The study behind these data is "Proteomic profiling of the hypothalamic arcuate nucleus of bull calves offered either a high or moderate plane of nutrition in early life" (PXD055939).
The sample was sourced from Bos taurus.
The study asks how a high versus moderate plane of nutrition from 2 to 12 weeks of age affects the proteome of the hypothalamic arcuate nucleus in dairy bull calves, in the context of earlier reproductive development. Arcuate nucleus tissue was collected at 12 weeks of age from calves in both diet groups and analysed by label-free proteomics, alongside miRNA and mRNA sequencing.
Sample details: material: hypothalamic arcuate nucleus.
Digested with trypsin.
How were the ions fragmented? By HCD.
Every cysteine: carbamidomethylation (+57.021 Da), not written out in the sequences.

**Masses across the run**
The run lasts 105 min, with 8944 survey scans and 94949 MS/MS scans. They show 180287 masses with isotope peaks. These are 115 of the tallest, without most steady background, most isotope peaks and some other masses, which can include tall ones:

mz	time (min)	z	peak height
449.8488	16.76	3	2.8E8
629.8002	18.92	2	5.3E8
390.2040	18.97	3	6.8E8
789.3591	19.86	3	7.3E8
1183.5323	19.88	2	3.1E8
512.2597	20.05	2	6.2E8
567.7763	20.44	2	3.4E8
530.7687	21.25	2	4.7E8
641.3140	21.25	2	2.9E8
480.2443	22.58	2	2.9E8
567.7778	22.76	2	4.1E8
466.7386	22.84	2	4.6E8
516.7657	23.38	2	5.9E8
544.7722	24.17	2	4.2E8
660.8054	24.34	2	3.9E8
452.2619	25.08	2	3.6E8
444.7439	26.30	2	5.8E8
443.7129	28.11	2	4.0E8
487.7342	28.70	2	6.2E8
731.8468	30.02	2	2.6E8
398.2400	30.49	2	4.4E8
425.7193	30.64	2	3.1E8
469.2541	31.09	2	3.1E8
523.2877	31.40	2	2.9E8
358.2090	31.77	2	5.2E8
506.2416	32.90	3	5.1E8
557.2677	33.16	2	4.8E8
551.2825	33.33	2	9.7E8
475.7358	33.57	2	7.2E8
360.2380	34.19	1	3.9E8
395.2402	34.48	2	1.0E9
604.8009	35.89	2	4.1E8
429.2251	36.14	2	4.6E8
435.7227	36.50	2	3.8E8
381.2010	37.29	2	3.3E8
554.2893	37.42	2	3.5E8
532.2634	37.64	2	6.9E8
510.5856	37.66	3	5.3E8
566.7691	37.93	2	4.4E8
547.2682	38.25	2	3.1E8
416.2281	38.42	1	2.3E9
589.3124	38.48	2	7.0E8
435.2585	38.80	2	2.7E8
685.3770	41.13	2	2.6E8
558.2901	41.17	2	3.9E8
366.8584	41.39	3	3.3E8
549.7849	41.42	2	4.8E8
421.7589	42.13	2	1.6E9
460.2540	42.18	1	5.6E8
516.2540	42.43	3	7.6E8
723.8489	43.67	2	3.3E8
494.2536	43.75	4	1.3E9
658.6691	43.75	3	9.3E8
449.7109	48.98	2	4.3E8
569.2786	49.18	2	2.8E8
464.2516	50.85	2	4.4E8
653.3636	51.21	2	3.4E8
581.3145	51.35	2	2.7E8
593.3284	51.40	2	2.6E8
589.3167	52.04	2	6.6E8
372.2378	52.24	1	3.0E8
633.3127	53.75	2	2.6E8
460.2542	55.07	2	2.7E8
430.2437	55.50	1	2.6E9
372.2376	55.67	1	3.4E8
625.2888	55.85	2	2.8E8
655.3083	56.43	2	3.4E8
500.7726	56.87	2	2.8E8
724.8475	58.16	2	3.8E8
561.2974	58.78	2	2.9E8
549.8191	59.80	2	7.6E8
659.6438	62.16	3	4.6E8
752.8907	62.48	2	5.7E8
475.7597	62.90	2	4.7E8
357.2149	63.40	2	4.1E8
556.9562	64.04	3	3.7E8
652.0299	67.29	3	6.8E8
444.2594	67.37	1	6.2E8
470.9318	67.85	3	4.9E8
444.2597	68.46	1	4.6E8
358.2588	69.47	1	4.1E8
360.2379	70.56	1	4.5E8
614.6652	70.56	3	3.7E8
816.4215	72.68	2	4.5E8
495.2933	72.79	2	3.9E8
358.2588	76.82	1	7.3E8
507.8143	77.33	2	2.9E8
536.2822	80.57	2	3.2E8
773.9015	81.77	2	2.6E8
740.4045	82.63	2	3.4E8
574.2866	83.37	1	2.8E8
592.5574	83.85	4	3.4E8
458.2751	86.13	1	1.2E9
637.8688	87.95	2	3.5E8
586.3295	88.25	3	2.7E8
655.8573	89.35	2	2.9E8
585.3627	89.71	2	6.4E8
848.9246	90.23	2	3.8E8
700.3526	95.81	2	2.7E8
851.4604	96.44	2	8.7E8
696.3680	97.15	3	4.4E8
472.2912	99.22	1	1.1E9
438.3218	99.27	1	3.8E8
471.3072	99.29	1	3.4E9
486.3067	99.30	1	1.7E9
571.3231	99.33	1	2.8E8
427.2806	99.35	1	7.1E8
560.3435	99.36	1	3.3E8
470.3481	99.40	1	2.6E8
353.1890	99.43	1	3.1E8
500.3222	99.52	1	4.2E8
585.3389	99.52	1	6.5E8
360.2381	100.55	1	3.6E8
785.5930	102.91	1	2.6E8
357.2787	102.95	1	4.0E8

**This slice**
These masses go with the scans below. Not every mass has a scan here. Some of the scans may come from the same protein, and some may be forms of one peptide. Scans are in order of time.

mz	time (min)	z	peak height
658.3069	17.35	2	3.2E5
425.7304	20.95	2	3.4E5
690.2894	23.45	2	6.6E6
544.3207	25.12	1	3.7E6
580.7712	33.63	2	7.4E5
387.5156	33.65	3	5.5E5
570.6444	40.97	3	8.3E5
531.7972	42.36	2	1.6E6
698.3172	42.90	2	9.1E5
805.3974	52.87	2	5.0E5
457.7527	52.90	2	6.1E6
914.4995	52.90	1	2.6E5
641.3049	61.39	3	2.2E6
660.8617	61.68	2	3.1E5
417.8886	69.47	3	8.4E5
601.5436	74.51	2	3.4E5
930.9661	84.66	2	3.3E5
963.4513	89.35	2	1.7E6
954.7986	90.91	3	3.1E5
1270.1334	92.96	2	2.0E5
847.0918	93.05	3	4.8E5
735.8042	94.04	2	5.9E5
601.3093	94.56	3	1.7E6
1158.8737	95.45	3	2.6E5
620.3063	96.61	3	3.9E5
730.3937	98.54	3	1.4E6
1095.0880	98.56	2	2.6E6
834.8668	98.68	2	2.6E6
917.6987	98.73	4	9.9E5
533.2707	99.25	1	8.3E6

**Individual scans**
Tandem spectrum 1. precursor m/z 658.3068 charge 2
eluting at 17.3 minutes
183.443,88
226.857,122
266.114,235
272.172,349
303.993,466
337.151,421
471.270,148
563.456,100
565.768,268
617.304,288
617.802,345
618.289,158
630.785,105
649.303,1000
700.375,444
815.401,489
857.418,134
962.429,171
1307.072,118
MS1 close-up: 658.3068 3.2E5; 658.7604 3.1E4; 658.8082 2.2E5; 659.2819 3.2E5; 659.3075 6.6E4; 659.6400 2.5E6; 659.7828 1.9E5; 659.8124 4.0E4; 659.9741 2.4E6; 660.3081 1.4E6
Peak identities: b3-NH3 (266.114) | y2 (272.172) | b4-NH3 (337.151) | y4 (471.270) | y11^2+ (565.768) | prec-H2O^2+ (649.303) | y7 (700.375) | y8 (815.401) | y9 (962.429)
Call: QGPAM[+15.9949]DGTAAQPR, secure, 99%
Source protein: 3-phosphoinositide-dependent protein kinase 1 (PDPK1, A0AAA9S663)

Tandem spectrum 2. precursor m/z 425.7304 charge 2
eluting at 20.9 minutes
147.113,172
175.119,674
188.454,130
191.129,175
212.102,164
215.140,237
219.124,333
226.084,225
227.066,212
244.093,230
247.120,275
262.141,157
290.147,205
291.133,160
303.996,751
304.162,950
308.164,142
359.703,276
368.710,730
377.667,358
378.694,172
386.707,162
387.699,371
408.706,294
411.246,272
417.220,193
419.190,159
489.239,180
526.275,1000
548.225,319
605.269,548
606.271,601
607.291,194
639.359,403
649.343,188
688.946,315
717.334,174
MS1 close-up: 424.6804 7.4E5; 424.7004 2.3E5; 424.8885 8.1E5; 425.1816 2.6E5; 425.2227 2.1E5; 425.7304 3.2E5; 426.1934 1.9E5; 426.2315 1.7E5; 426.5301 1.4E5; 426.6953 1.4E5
Peak identities: y1 (175.119) | b2 (212.102) | b3-NH3 (308.164) | y6-H2O^2+ (359.703) | y6^2+ (368.710) | y3 (411.246) | prec-NH3^2+ (417.220) | y4 (526.275) | y5 (639.359)
Call: NPIDHVR, secure, 98%
Source protein: Deoxynucleoside triphosphate triphosphohydrolase SAMHD1 (SAMHD1, Q0VCA5)

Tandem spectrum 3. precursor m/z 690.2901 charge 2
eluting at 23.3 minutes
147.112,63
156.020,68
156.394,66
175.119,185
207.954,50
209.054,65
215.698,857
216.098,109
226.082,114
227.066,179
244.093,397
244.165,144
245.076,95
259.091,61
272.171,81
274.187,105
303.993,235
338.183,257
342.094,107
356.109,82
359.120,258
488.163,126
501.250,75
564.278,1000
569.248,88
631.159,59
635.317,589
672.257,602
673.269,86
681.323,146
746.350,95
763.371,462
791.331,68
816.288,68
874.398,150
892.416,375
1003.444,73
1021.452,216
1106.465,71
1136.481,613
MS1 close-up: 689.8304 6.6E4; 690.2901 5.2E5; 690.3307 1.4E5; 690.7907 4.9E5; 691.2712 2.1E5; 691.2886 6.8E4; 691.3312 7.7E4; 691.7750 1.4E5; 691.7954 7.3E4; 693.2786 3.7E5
Peak identities: y1 (175.119) | a2 (216.098) | b2-H2O (226.082) | b2-NH3 (227.066) | b2 (244.093) | DE internal (245.076) | EE internal (259.091) | y2 (338.183) | b3-NH3 (342.094) | b3 (359.120) | b4 (488.163) | y4 (564.278) | y5 (635.317) | y6-NH3 (746.350) | y6 (763.371) | y7-H2O (874.398) | y7 (892.416) | y8-H2O (1003.444) | y8 (1021.452) | y9 (1136.481)
Call: DQDEEQAPEYR, secure, 99%
Source protein: Myelin-oligodendrocyte glycoprotein (MOG, P55803)

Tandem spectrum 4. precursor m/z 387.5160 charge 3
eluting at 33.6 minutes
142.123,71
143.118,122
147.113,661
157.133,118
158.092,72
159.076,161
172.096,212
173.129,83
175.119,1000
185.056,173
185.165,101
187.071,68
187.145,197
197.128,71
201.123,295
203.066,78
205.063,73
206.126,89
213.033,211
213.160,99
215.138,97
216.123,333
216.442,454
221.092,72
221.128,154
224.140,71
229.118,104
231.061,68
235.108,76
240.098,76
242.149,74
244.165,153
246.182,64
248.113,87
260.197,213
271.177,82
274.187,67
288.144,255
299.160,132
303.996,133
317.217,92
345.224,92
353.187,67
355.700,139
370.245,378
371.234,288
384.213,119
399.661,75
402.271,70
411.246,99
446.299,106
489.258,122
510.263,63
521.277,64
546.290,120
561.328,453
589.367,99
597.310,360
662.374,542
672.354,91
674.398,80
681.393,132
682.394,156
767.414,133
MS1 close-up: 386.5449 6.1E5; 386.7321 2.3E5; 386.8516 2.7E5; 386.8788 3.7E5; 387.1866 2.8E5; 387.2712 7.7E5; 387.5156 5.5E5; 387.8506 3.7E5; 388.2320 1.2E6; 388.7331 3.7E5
Peak identities: y1-NH3 (158.092) | y1 (175.119) | a2 (203.066) | y3^2+ (206.126) | b2 (231.061) | y2 (274.187) | y5^2+ (299.160) | y6^2+ (355.700) | y7^2+ (384.213) | y3 (411.246) | y5 (597.310) | y7 (767.414)
Call: DDYGLGEHVR, secure, 99%
Source protein: E3 ubiquitin-protein ligase RNF126 (RNF126, Q0II22)

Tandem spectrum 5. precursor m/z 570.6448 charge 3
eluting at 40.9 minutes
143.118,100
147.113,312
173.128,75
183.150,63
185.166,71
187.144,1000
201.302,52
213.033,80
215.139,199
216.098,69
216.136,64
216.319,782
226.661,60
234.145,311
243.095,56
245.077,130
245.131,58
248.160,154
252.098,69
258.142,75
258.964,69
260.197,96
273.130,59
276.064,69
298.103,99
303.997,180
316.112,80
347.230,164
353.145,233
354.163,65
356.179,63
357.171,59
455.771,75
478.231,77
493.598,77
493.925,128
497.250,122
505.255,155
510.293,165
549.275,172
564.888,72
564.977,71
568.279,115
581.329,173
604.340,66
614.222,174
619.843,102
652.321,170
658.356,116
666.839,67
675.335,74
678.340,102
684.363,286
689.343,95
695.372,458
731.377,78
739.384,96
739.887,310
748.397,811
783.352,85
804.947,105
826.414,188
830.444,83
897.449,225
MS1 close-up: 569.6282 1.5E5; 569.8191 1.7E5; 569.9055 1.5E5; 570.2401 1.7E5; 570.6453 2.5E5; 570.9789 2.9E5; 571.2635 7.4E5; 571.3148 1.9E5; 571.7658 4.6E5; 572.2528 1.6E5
Peak identities: y1 (147.113) | a2 (187.144) | b2 (215.139) | y2 (248.160) | prec-NH3^3+ (564.977) | y5 (604.340) | y10^2+ (619.843) | b11-NH3^2+ (666.839) | b11^2+ (675.335) | y11^2+ (684.363) | y12-H2O^2+ (739.384) | y12-NH3^2+ (739.887) | y12^2+ (748.397) | y13^2+ (804.947)
Call: TLQELRVHENEITK, secure, 99%
Source protein: Decorin (DCN, P21793)
Probable second peptide in the scan: EDAMNAYISK, charge 2, m/z 571.26; its peaks: y2 (234.145) | b2 (245.077) | b3 (316.112) | y3 (347.230) | y4 (510.293) | y5 (581.329) | y6 (695.372) | y7 (826.414) | y8 (897.449)

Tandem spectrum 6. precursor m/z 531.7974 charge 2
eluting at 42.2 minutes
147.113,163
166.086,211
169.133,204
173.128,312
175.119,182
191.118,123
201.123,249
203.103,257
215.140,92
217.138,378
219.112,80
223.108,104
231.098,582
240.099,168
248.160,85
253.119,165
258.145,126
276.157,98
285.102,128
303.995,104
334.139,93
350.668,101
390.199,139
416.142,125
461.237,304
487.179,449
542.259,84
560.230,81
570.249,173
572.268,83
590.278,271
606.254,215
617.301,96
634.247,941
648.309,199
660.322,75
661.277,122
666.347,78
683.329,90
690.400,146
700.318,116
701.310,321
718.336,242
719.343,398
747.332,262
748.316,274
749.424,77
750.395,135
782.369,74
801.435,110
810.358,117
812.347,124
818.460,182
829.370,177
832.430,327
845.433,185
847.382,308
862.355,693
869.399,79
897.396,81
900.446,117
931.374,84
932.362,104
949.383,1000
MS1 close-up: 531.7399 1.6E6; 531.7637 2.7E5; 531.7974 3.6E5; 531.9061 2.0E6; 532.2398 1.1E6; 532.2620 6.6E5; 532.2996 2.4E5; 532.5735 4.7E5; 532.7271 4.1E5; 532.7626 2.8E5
Peak identities: y1 (147.113) | a2 (217.138) | y2 (248.160) | y6 (690.400) | y7-NH3 (801.435) | y7 (818.460)
Call: IMQTVEITK, probable, 90%
Source protein: Septin 4 (SEPT4, A1L524)
Probable second peptide in the scan: HM[+15.9949]MAFIEQEANEK, charge 3, m/z 531.91; its peaks: y2 (276.157) | b2 (285.102) | y3 (390.199) | b3 (416.142) | y4 (461.237) | b4 (487.179) | y5 (590.278) | b5 (634.247) | y6 (718.336) | b6 (747.332) | y7 (847.382)

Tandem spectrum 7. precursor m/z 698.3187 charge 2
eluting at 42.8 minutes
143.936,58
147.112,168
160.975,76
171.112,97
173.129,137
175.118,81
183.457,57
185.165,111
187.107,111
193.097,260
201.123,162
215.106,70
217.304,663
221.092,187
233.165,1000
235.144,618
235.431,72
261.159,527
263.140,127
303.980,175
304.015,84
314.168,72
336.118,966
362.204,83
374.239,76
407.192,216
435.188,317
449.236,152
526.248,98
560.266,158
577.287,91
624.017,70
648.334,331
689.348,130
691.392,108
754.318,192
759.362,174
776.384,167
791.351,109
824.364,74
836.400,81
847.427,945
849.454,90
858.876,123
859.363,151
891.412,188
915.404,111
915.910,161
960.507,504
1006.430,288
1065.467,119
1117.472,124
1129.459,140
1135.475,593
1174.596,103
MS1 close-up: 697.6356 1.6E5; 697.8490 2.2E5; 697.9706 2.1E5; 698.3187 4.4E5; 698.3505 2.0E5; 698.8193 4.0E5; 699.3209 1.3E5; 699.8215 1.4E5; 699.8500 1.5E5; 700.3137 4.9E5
Peak identities: y1 (147.112) | a2 (233.165) | b2 (261.159) | AEL internal (314.168) | a3 (362.204) | y3 (374.239) | y6 (689.348) | y8 (891.412) | y9 (1006.430) | b10-H2O (1117.472) | b10 (1135.475)
Call: FLEDSDDAELNK, secure, 99%
Source protein: Septin 4 (SEPT4, A1L524)
Probable second peptide in the scan: GYDVIAQAQSGTGK, charge 2, m/z 697.85; its peaks: b2 (221.092) | b3 (336.118) | b4 (435.188) | y5 (449.236) | y7 (648.334) | y8 (776.384) | y9 (847.427) | y10 (960.507) | y12 (1174.596)

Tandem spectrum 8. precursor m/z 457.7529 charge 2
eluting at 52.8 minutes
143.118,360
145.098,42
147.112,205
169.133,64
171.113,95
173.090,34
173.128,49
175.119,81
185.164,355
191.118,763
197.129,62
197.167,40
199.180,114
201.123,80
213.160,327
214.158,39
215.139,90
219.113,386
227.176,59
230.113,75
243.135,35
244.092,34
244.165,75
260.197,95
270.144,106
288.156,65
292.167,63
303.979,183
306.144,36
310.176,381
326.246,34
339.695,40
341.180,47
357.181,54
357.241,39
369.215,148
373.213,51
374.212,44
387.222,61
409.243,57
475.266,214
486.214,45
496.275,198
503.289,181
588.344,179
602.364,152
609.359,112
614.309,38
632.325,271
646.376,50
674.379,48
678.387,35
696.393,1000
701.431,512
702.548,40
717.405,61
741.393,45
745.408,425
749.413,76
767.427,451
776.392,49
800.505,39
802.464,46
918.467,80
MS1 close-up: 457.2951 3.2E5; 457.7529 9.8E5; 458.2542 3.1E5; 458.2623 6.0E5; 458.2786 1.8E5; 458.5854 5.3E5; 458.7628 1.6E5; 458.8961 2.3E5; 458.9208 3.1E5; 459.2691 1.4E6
Peak identities: y1 (147.112) | SL-CO internal (173.128) | a2 (191.118) | SL internal (201.123) | b2 (219.113) | SLS-H2O internal (270.144) | SLS internal (288.156) | y2-H2O (292.167) | b3 (306.144) | y2 (310.176) | y6-H2O^2+ (339.695) | SLSV internal (387.222) | y3 (409.243) | y4 (496.275) | y5 (609.359) | y6-H2O (678.387) | y6 (696.393) | y7-H2O (749.413) | y7 (767.427)
Call: FASLSVYK, secure, 99%
Source protein: Beta-2-glycoprotein 1 (APOH, P17690)

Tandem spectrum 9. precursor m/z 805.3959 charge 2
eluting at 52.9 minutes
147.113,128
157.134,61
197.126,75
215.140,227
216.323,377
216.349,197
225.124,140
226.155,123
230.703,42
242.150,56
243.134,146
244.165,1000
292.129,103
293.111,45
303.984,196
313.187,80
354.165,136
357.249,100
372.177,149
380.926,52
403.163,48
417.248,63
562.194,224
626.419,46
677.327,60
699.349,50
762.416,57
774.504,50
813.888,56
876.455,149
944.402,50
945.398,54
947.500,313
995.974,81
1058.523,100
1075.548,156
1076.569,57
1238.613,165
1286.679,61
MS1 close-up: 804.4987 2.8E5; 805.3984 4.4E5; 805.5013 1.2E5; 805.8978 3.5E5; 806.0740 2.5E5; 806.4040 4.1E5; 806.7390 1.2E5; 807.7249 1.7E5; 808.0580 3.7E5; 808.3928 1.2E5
Peak identities: y1 (147.113) | a2 (215.140) | b2-H2O (225.124) | y2-H2O (226.155) | b2 (243.134) | y2 (244.165) | YQ internal (292.129) | EY internal (293.111) | b3-H2O (354.165) | y3 (357.249) | b3 (372.177) | y6 (762.416) | y7 (876.455) | b8-H2O (944.402) | b8-NH3 (945.398) | y8 (947.500) | y9-NH3 (1058.523) | y9 (1075.548) | y10 (1238.613)
Call: ELEYQANNQYIPK, secure, 99%
Source protein: UDP-glucuronic acid decarboxylase 1 (UXS1, E1BMI4)

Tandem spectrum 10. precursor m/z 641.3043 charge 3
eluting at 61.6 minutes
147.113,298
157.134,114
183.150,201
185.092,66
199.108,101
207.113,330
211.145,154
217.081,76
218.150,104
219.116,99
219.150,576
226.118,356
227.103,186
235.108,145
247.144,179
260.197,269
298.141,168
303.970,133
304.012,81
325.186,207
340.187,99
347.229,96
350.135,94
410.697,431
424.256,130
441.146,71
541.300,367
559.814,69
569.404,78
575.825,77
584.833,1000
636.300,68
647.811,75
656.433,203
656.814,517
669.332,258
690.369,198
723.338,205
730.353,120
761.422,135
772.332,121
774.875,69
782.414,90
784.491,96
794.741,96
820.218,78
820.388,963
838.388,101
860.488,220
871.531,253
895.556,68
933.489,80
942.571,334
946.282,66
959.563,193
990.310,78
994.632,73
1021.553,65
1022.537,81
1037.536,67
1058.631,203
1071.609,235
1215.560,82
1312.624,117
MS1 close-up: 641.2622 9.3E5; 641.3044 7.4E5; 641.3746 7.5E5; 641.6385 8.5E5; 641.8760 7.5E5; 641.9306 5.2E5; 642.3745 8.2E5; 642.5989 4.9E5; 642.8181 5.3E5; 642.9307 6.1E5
Peak identities: y1 (147.113) | y2 (218.150) | a2 (219.150) | b2 (247.144) | PEA internal (298.141) | y5 (541.300) | y12-H2O^2+ (647.811) | y12^2+ (656.814) | y13^2+ (730.353) | y15^2+ (838.388) | y11 (1215.560) | y12 (1312.624)
Call: FVTDFPGSETYHPPEAK, probable, 90%
Source protein: Septin 4 (SEPT4, A1L524)
Probable second peptide in the scan: LPEASQSPLVLK, charge 2, m/z 641.38; its peaks: b2 (211.145) | y2 (260.197) | b3 (340.187) | y5 (569.404) | y6 (656.433) | y7 (784.491) | y8 (871.531) | y9 (942.571) | y10 (1071.609)

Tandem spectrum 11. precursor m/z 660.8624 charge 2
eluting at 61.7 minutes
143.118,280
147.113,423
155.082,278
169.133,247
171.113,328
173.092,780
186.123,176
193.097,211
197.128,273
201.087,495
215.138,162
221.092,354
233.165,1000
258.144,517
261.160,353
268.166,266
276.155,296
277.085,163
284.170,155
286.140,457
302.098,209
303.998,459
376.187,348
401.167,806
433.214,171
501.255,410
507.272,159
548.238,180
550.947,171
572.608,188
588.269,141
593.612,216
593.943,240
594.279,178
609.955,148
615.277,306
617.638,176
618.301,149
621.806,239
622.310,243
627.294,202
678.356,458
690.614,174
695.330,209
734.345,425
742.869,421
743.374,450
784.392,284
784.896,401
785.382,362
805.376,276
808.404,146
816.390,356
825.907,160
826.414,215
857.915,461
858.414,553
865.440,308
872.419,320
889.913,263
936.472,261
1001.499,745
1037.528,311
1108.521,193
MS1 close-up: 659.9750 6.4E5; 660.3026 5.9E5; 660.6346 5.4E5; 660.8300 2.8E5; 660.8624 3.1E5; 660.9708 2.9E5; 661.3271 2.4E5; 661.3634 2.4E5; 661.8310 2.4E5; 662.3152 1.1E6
Peak identities: a2 (143.118) | y1 (147.113) | b2 (171.113) | y2-H2O (186.123) | y6 (695.330) | y8 (865.440) | y9 (936.472) | b10-NH3 (1001.499) | y10 (1037.528)
Call: AVLTAGLYDNVGK, probable, 90%
Source protein: ATP-dependent RNA helicase DHX29 (DHX29, E1B9N7)

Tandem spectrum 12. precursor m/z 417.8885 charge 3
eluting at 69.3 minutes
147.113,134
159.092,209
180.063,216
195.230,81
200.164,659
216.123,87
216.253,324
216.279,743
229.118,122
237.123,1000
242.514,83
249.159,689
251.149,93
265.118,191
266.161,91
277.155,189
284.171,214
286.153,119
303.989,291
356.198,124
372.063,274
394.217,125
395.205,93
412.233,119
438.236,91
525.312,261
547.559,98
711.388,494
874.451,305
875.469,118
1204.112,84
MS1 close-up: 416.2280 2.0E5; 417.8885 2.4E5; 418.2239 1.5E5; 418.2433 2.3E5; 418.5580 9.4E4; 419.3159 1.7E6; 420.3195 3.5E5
Peak identities: none made
Call: no confident match

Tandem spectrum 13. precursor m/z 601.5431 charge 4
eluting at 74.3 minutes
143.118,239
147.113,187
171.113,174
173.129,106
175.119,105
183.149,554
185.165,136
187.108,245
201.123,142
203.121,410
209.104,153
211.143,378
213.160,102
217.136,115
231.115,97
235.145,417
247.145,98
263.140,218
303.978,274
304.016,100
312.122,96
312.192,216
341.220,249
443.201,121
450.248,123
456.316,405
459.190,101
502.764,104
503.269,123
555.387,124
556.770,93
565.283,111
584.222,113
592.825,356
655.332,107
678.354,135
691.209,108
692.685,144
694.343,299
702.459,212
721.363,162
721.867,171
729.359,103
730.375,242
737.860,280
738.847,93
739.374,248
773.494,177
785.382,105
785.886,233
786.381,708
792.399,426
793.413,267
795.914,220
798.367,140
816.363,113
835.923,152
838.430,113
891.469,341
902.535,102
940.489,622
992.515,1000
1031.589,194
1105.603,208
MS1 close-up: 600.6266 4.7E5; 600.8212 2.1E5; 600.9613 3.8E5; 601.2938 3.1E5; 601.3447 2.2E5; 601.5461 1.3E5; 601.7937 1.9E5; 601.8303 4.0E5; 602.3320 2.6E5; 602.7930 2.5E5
Peak identities: y1 (147.113) | y3^2+ (171.113) | b2 (209.104) | y3 (341.220) | y11^2+ (694.343) | y12^2+ (737.860) | y13-NH3^2+ (785.886) | b7 (816.363)
Call: AHPFFESISWEDLHHQTPPK, uncertain, 55%; else none of these, uncertain, 45%
Source protein: 3-phosphoinositide-dependent protein kinase 1 (PDPK1, A0AAA9S663), if the peptide is right

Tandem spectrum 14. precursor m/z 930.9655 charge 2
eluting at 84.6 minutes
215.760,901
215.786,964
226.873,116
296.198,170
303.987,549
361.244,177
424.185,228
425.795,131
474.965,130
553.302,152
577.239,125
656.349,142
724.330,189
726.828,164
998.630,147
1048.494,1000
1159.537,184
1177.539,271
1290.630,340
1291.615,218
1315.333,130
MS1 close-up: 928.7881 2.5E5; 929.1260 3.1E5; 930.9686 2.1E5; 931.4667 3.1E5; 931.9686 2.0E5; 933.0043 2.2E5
Peak identities: b3-H2O (296.198) | b6-H2O (553.302) | y5 (577.239) | y9 (1048.494) | y10-H2O (1159.537) | y10 (1177.539) | y11 (1290.630)
Call: LTVADALEPVQFEDGEK, favoured, 65%; else LTVADALEPVQFEDGQ[+0.9840]K, outside chance, 15%; else LTVADALEPVQ[+0.9840]FEDGQK, outside chance, 5%
Source protein: cAMP-dependent protein kinase type I-alpha regulatory subunit (PRKAR1B, A0AAF6DLL6), if the peptide is right

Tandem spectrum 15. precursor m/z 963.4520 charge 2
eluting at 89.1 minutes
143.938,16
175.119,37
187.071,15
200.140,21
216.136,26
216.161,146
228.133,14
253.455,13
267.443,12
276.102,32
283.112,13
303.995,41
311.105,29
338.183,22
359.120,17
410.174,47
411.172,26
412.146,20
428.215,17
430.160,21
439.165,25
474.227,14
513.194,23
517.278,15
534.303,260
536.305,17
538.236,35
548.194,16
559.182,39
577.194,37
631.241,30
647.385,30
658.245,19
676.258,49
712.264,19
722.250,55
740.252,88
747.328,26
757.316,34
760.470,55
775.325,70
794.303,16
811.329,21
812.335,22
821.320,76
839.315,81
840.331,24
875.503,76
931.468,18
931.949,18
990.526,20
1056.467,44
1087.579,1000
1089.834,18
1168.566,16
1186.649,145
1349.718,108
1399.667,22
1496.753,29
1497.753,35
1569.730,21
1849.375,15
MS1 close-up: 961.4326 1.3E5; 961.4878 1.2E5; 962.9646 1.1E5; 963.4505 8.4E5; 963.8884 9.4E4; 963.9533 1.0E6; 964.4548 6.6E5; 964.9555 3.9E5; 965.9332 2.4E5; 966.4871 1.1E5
Peak identities: y1 (175.119) | GE internal (187.071) | GAM[+15.9949] internal (276.102) | M[+15.9949]Y-CO internal (283.112) | M[+15.9949]Y internal (311.105) | y2 (338.183) | b4 (359.120) | M[+15.9949]YV internal (410.174) | b5-H2O (412.146) | b5 (430.160) | GAM[+15.9949]Y internal (439.165) | b6-CH4SO (513.194) | y4-NH3 (517.278) | y4 (534.303) | b6-H2O (559.182) | b6 (577.194) | y5 (647.385) | b7-CH4SO (676.258) | a7 (712.264) | b7-H2O (722.250) | b7 (740.252) | y6 (760.470) | b8-CH4SO (775.325) | a8 (811.329) | a8 isotope (812.335) | b8-H2O (821.320) | b8 (839.315) | y7 (875.503) | y8 (990.526) | y9 (1087.579) | y10 (1186.649) | y11 (1349.718) | y12 (1496.753) | y12 isotope (1497.753)
Call: DGEGAM[+15.9949]YVPDDLLPVYR, secure, 99%
Source protein: Pyridoxal kinase (PDXK, Q0II59)

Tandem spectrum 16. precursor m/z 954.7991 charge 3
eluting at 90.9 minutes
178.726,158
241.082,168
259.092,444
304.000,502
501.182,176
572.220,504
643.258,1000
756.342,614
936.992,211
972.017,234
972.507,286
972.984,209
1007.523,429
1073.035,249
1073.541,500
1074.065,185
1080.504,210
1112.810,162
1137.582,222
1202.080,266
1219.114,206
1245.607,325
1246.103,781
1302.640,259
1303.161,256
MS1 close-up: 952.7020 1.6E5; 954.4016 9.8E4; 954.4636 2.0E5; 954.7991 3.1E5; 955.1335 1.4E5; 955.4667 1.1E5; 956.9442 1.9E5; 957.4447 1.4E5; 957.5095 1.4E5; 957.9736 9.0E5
Peak identities: b2-H2O (241.082) | b2 (259.092) | y17^2+ (972.017) | y18^2+ (1007.523) | y19^2+ (1073.035) | y19^2+ isotope (1073.541) | y20^2+ (1137.582) | y21^2+ (1202.080) | y22^2+ (1245.607) | y22^2+ isotope (1246.103)
Call: EELSEEMAALQQERDEGLLLAETEK at M+1, probable, 90%
Source protein: Ciliary rootlet coiled-coil, rootletin (CROCC, E1BBS9)

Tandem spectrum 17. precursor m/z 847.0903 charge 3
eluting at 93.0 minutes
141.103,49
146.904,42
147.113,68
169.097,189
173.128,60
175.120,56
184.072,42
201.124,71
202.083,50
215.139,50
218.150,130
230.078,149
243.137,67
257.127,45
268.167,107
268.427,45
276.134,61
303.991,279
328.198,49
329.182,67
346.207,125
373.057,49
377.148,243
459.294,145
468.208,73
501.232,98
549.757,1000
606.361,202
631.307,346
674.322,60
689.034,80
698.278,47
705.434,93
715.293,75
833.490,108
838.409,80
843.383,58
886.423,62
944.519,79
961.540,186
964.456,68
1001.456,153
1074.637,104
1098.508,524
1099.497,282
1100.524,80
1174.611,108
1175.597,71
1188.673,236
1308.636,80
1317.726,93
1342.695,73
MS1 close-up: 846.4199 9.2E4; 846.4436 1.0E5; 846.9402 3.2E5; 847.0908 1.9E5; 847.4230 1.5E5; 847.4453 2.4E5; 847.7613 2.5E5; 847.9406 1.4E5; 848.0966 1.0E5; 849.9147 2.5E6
Peak identities: y1 (175.120) | b2 (215.139) | PAV internal (268.167) | PPGTD internal (468.208) | y9^2+ (501.232) | y10^2+ (549.757) | y5 (631.307) | b9 (964.456) | y9 (1001.456) | y10 (1098.508) | b11 (1174.611) | b13 (1342.695)
Call: LTLESGTDFPLPAVPPGTDPETER, probable, 90%
Source protein: Septin 4 (SEPT4, A1L524)
Probable second peptide in the scan: NDFQNLQQVFLQAK, charge 2, m/z 846.94; its peaks: y1 (147.113) | y2 (218.150) | b2 (230.078) | y3 (346.207) | b3 (377.148) | y4 (459.294) | y5 (606.361) | y6 (705.434) | y7 (833.490) | y9 (1074.637) | y10 (1188.673)

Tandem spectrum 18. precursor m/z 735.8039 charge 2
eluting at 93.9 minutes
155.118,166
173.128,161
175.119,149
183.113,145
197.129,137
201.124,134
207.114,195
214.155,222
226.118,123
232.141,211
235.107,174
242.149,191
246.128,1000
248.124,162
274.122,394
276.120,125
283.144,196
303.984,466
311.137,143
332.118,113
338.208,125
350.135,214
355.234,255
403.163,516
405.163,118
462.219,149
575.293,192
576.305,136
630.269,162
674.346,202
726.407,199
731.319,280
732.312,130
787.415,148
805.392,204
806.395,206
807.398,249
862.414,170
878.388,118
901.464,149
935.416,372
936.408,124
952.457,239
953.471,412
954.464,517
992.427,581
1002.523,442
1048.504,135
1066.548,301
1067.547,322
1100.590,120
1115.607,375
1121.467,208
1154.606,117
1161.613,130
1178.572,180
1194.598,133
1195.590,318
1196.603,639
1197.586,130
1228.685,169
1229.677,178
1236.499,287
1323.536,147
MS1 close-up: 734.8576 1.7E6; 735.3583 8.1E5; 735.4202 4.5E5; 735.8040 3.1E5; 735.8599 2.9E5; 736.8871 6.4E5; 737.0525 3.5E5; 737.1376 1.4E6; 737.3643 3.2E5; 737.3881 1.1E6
Peak identities: none made
Call: no confident match

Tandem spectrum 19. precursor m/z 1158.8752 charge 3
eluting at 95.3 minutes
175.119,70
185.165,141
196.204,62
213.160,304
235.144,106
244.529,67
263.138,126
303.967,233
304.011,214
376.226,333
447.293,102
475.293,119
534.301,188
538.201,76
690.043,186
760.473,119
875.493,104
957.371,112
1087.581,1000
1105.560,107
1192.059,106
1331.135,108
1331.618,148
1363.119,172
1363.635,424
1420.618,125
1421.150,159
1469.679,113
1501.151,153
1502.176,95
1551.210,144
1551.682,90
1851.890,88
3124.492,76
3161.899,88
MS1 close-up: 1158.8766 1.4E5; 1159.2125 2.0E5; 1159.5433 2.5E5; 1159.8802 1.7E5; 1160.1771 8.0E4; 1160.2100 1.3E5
Compared with scan 15, this peptide measures about 1548.71 Da heavier. Shared peaks include scan 15's y1, y4, y6, y7 and y9.
Peak identities: y1 (175.119) | a2 (185.165) | b2 (213.160) | VY-CO internal (235.144) | VY internal (263.138) | b3 (376.226) | b4 (475.293) | y4 (534.301) | y6 (760.473) | y7 (875.493) | y9 (1087.581) | y24-CH4SO^2+ (1331.135) | y24^2+ (1363.119)
Call: LVYVCDPVM[+15.9949]GDQRDGEGAM[+15.9949]YVPDDLLPVYR, probable, 90%
Source protein: Pyridoxal kinase (PDXK, Q0II59)

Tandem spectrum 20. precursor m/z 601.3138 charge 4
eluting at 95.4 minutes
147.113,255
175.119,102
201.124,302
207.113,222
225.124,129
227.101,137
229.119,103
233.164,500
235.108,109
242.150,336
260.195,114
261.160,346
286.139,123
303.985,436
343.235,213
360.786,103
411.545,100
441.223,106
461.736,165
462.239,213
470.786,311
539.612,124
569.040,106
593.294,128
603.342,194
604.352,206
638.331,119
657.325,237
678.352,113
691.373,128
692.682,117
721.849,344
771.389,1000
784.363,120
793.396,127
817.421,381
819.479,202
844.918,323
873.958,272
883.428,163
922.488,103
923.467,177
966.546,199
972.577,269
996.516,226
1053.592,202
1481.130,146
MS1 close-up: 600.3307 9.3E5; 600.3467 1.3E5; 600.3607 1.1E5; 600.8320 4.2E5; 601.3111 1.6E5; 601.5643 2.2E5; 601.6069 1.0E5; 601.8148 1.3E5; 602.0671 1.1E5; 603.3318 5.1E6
Peak identities: y1 (175.119) | b2-NH3 (225.124) | b2 (242.150) | DGL internal (286.139) | y3 (441.223) | y6 (784.363) | y14^2+ (817.421) | y15^2+ (873.958) | y7 (883.428) | b17-NH3^2+ (923.467) | y8 (996.516)
Call: LQEDGLLTNVSHVIVDEVHER, probable, 90%
Source protein: ATP-dependent RNA helicase DHX29 (DHX29, E1B9N7)

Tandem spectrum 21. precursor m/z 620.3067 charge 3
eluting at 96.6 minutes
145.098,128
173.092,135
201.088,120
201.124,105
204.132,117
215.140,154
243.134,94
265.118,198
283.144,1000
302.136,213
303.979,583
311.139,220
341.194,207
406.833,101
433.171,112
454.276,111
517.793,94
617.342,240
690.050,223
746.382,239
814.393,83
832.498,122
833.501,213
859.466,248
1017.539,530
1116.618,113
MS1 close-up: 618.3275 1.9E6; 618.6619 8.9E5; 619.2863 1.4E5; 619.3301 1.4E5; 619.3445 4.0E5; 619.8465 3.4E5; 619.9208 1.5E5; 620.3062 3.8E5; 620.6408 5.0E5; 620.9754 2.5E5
Peak identities: TA-CO internal (145.098) | TA internal (173.092) | AE internal (201.088) | y2 (204.132) | LE-CO internal (215.140) | LE internal (243.134) | YT internal (265.118) | a2 (283.144) | TAE internal (302.136) | b2 (311.139) | y3 (341.194) | y4 (454.276) | y5 (617.342) | y6 (746.382) | y7 (859.466) | y9 (1017.539) | y10 (1116.618)
Call: FYTAEMVSALEYLHGK, secure, 99%
Source protein: 3-phosphoinositide-dependent protein kinase 1 (PDPK1, A0AAA9S663)

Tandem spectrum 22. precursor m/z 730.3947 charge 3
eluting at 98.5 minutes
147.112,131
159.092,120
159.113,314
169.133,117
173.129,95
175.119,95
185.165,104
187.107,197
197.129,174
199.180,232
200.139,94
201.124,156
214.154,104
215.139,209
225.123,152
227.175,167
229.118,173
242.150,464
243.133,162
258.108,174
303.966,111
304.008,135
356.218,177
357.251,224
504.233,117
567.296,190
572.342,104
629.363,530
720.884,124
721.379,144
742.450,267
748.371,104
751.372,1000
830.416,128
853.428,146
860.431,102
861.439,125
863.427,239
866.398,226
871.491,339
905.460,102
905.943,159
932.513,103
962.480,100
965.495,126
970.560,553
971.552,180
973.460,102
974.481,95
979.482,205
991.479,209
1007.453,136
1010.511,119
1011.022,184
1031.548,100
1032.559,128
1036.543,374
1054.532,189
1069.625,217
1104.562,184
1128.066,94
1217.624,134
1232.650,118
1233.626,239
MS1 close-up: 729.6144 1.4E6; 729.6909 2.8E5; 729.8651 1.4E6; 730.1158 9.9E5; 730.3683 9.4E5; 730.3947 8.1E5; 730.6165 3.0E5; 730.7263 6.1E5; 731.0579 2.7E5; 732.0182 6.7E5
Peak identities: y1 (147.112) | a2 (159.113) | b2 (187.107) | y3 (357.251) | y5 (572.342) | y6 (629.363) | y13-NH3^2+ (720.884) | y13-NH3^2+ isotope (721.379) | y7 (742.450) | b8 (860.431) | y8 (871.491) | y9 (970.560) | b9 (1007.453) | y10 (1069.625)
Call: SVFNGLNQM[+15.9949]IVVELGTNPLK, secure, 99%
Source protein: Decorin (DCN, P21793)

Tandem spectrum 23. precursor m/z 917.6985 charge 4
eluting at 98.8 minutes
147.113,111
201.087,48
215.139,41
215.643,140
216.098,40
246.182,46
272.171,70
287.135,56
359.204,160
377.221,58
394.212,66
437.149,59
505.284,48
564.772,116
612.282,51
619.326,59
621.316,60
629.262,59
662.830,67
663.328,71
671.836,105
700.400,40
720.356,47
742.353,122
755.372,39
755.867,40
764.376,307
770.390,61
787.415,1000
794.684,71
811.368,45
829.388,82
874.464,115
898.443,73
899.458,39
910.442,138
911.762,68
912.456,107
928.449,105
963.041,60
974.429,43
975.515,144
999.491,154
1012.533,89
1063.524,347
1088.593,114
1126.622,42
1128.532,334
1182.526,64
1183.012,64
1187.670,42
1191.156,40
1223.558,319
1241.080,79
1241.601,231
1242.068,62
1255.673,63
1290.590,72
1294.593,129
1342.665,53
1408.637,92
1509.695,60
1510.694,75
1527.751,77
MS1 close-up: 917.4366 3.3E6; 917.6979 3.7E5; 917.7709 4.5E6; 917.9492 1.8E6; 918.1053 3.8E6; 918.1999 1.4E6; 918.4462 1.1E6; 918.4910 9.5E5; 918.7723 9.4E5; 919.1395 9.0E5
Peak identities: y2 (272.171) | y3 (359.204) | y7^2+ (394.212) | y6 (700.400) | y7-NH3 (770.390) | b21^3+ (794.684) | y8 (874.464) | b24^3+ (898.443) | y9 (975.515) | y29^3+ (1063.524) | y10 (1088.593) | b21-H2O^2+ (1182.526) | b21-NH3^2+ (1183.012) | y11 (1187.670) | b22^2+ (1241.080) | b23^2+ (1290.590)
Call: IHTQEEALEVM[+15.9949]DMLHSMGPDTVVITSSDLLSPR, outside chance, 35%; else IHTQEEALEVMDMLHSM[+15.9949]GPDTVVITSSDLLSPR, outside chance, 25%; else IHTQEEALEVMDM[+15.9949]LHSMGPDTVVITSSDLLSPR, outside chance, 25%
Source protein: Pyridoxal kinase (PDXK, Q0II59)
Probable second peptide in the scan: AYHEQLSVAEITNACFEPANQMVK, charge 3, m/z 917.44; its peaks: y1 (147.113) | y2 (246.182) | y3 (377.221) | y4 (505.284) | y5 (619.326) | b6 (742.353) | y7 (787.415) | b7 (829.388) | b8 (928.449) | b9 (999.491) | b10 (1128.532) | y10 (1223.558) | y11 (1294.593) | b12 (1342.665) | y12 (1408.637) | b14 (1527.751)

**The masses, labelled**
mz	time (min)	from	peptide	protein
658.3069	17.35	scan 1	QGPAM[+15.9949]DGTAAQPR	PDPK1
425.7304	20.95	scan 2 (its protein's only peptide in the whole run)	NPIDHVR	SAMHD1 (rests on one peptide)
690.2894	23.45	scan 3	DQDEEQAPEYR	MOG
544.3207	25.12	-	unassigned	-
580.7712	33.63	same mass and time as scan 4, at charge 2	DDYGLGEHVR	RNF126
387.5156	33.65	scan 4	DDYGLGEHVR	RNF126
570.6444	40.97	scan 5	TLQELRVHENEITK	DCN
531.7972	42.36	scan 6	IMQTVEITK	SEPT4
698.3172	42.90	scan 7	FLEDSDDAELNK	SEPT4
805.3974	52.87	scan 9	ELEYQANNQYIPK	UXS1
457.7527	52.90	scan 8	FASLSVYK	APOH
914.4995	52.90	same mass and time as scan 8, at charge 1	FASLSVYK	APOH
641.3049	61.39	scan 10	FVTDFPGSETYHPPEAK	SEPT4
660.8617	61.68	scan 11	AVLTAGLYDNVGK	DHX29
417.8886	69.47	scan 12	unassigned	-
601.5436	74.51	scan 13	AHPFFESISWEDLHHQTPPK (uncertain)	PDPK1, if the peptide is right
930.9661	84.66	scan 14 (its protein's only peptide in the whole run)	LTVADALEPVQFEDGEK (uncertain)	PRKAR1B, if the peptide is right (rests on one peptide)
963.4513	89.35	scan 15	DGEGAM[+15.9949]YVPDDLLPVYR	PDXK
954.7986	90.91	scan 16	EELSEEMAALQQERDEGLLLAETEK at M+1	CROCC
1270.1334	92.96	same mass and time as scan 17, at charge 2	LTLESGTDFPLPAVPPGTDPETER	SEPT4
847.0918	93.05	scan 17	LTLESGTDFPLPAVPPGTDPETER	SEPT4
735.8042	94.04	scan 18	unassigned	-
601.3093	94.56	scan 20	LQEDGLLTNVSHVIVDEVHER	DHX29
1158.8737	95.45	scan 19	LVYVCDPVM[+15.9949]GDQRDGEGAM[+15.9949]YVPDDLLPVYR	PDXK
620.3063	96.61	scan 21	FYTAEMVSALEYLHGK	PDPK1
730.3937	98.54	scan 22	SVFNGLNQM[+15.9949]IVVELGTNPLK	DCN
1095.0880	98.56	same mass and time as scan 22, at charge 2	SVFNGLNQM[+15.9949]IVVELGTNPLK	DCN
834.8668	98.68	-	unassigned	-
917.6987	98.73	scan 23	IHTQEEALEVM[+15.9949]DMLHSMGPDTVVITSSDLLSPR (site uncertain)	PDXK
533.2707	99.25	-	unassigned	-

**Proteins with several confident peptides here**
- Scans 1 and 21: 2 peptides of 3-phosphoinositide-dependent protein kinase 1 (PDPK1, A0AAA9S663). These scans cover residues 48-60 and 185-200 of its 530 residues. Scan 13 may belong here too.
- Scans 5 and 22: 2 peptides of Decorin (DCN, P21793). These scans cover residues 152-165 and 169-188 of its 360 residues.
- Scans 6, 7, 10 and 17: 4 peptides of Septin 4 (SEPT4, A1L524). These scans cover residues 133-161, 290-298 and 536-559 of its 586 residues.
- Scans 11 and 20: 2 peptides of ATP-dependent RNA helicase DHX29 (DHX29, E1B9N7). These scans cover residues 683-703 and 1214-1226 of its 1366 residues.
- Scans 15, 19 and 23: 3 peptides of Pyridoxal kinase (PDXK, Q0II59). These scans cover residues 108-137 and 162-194 of its 312 residues.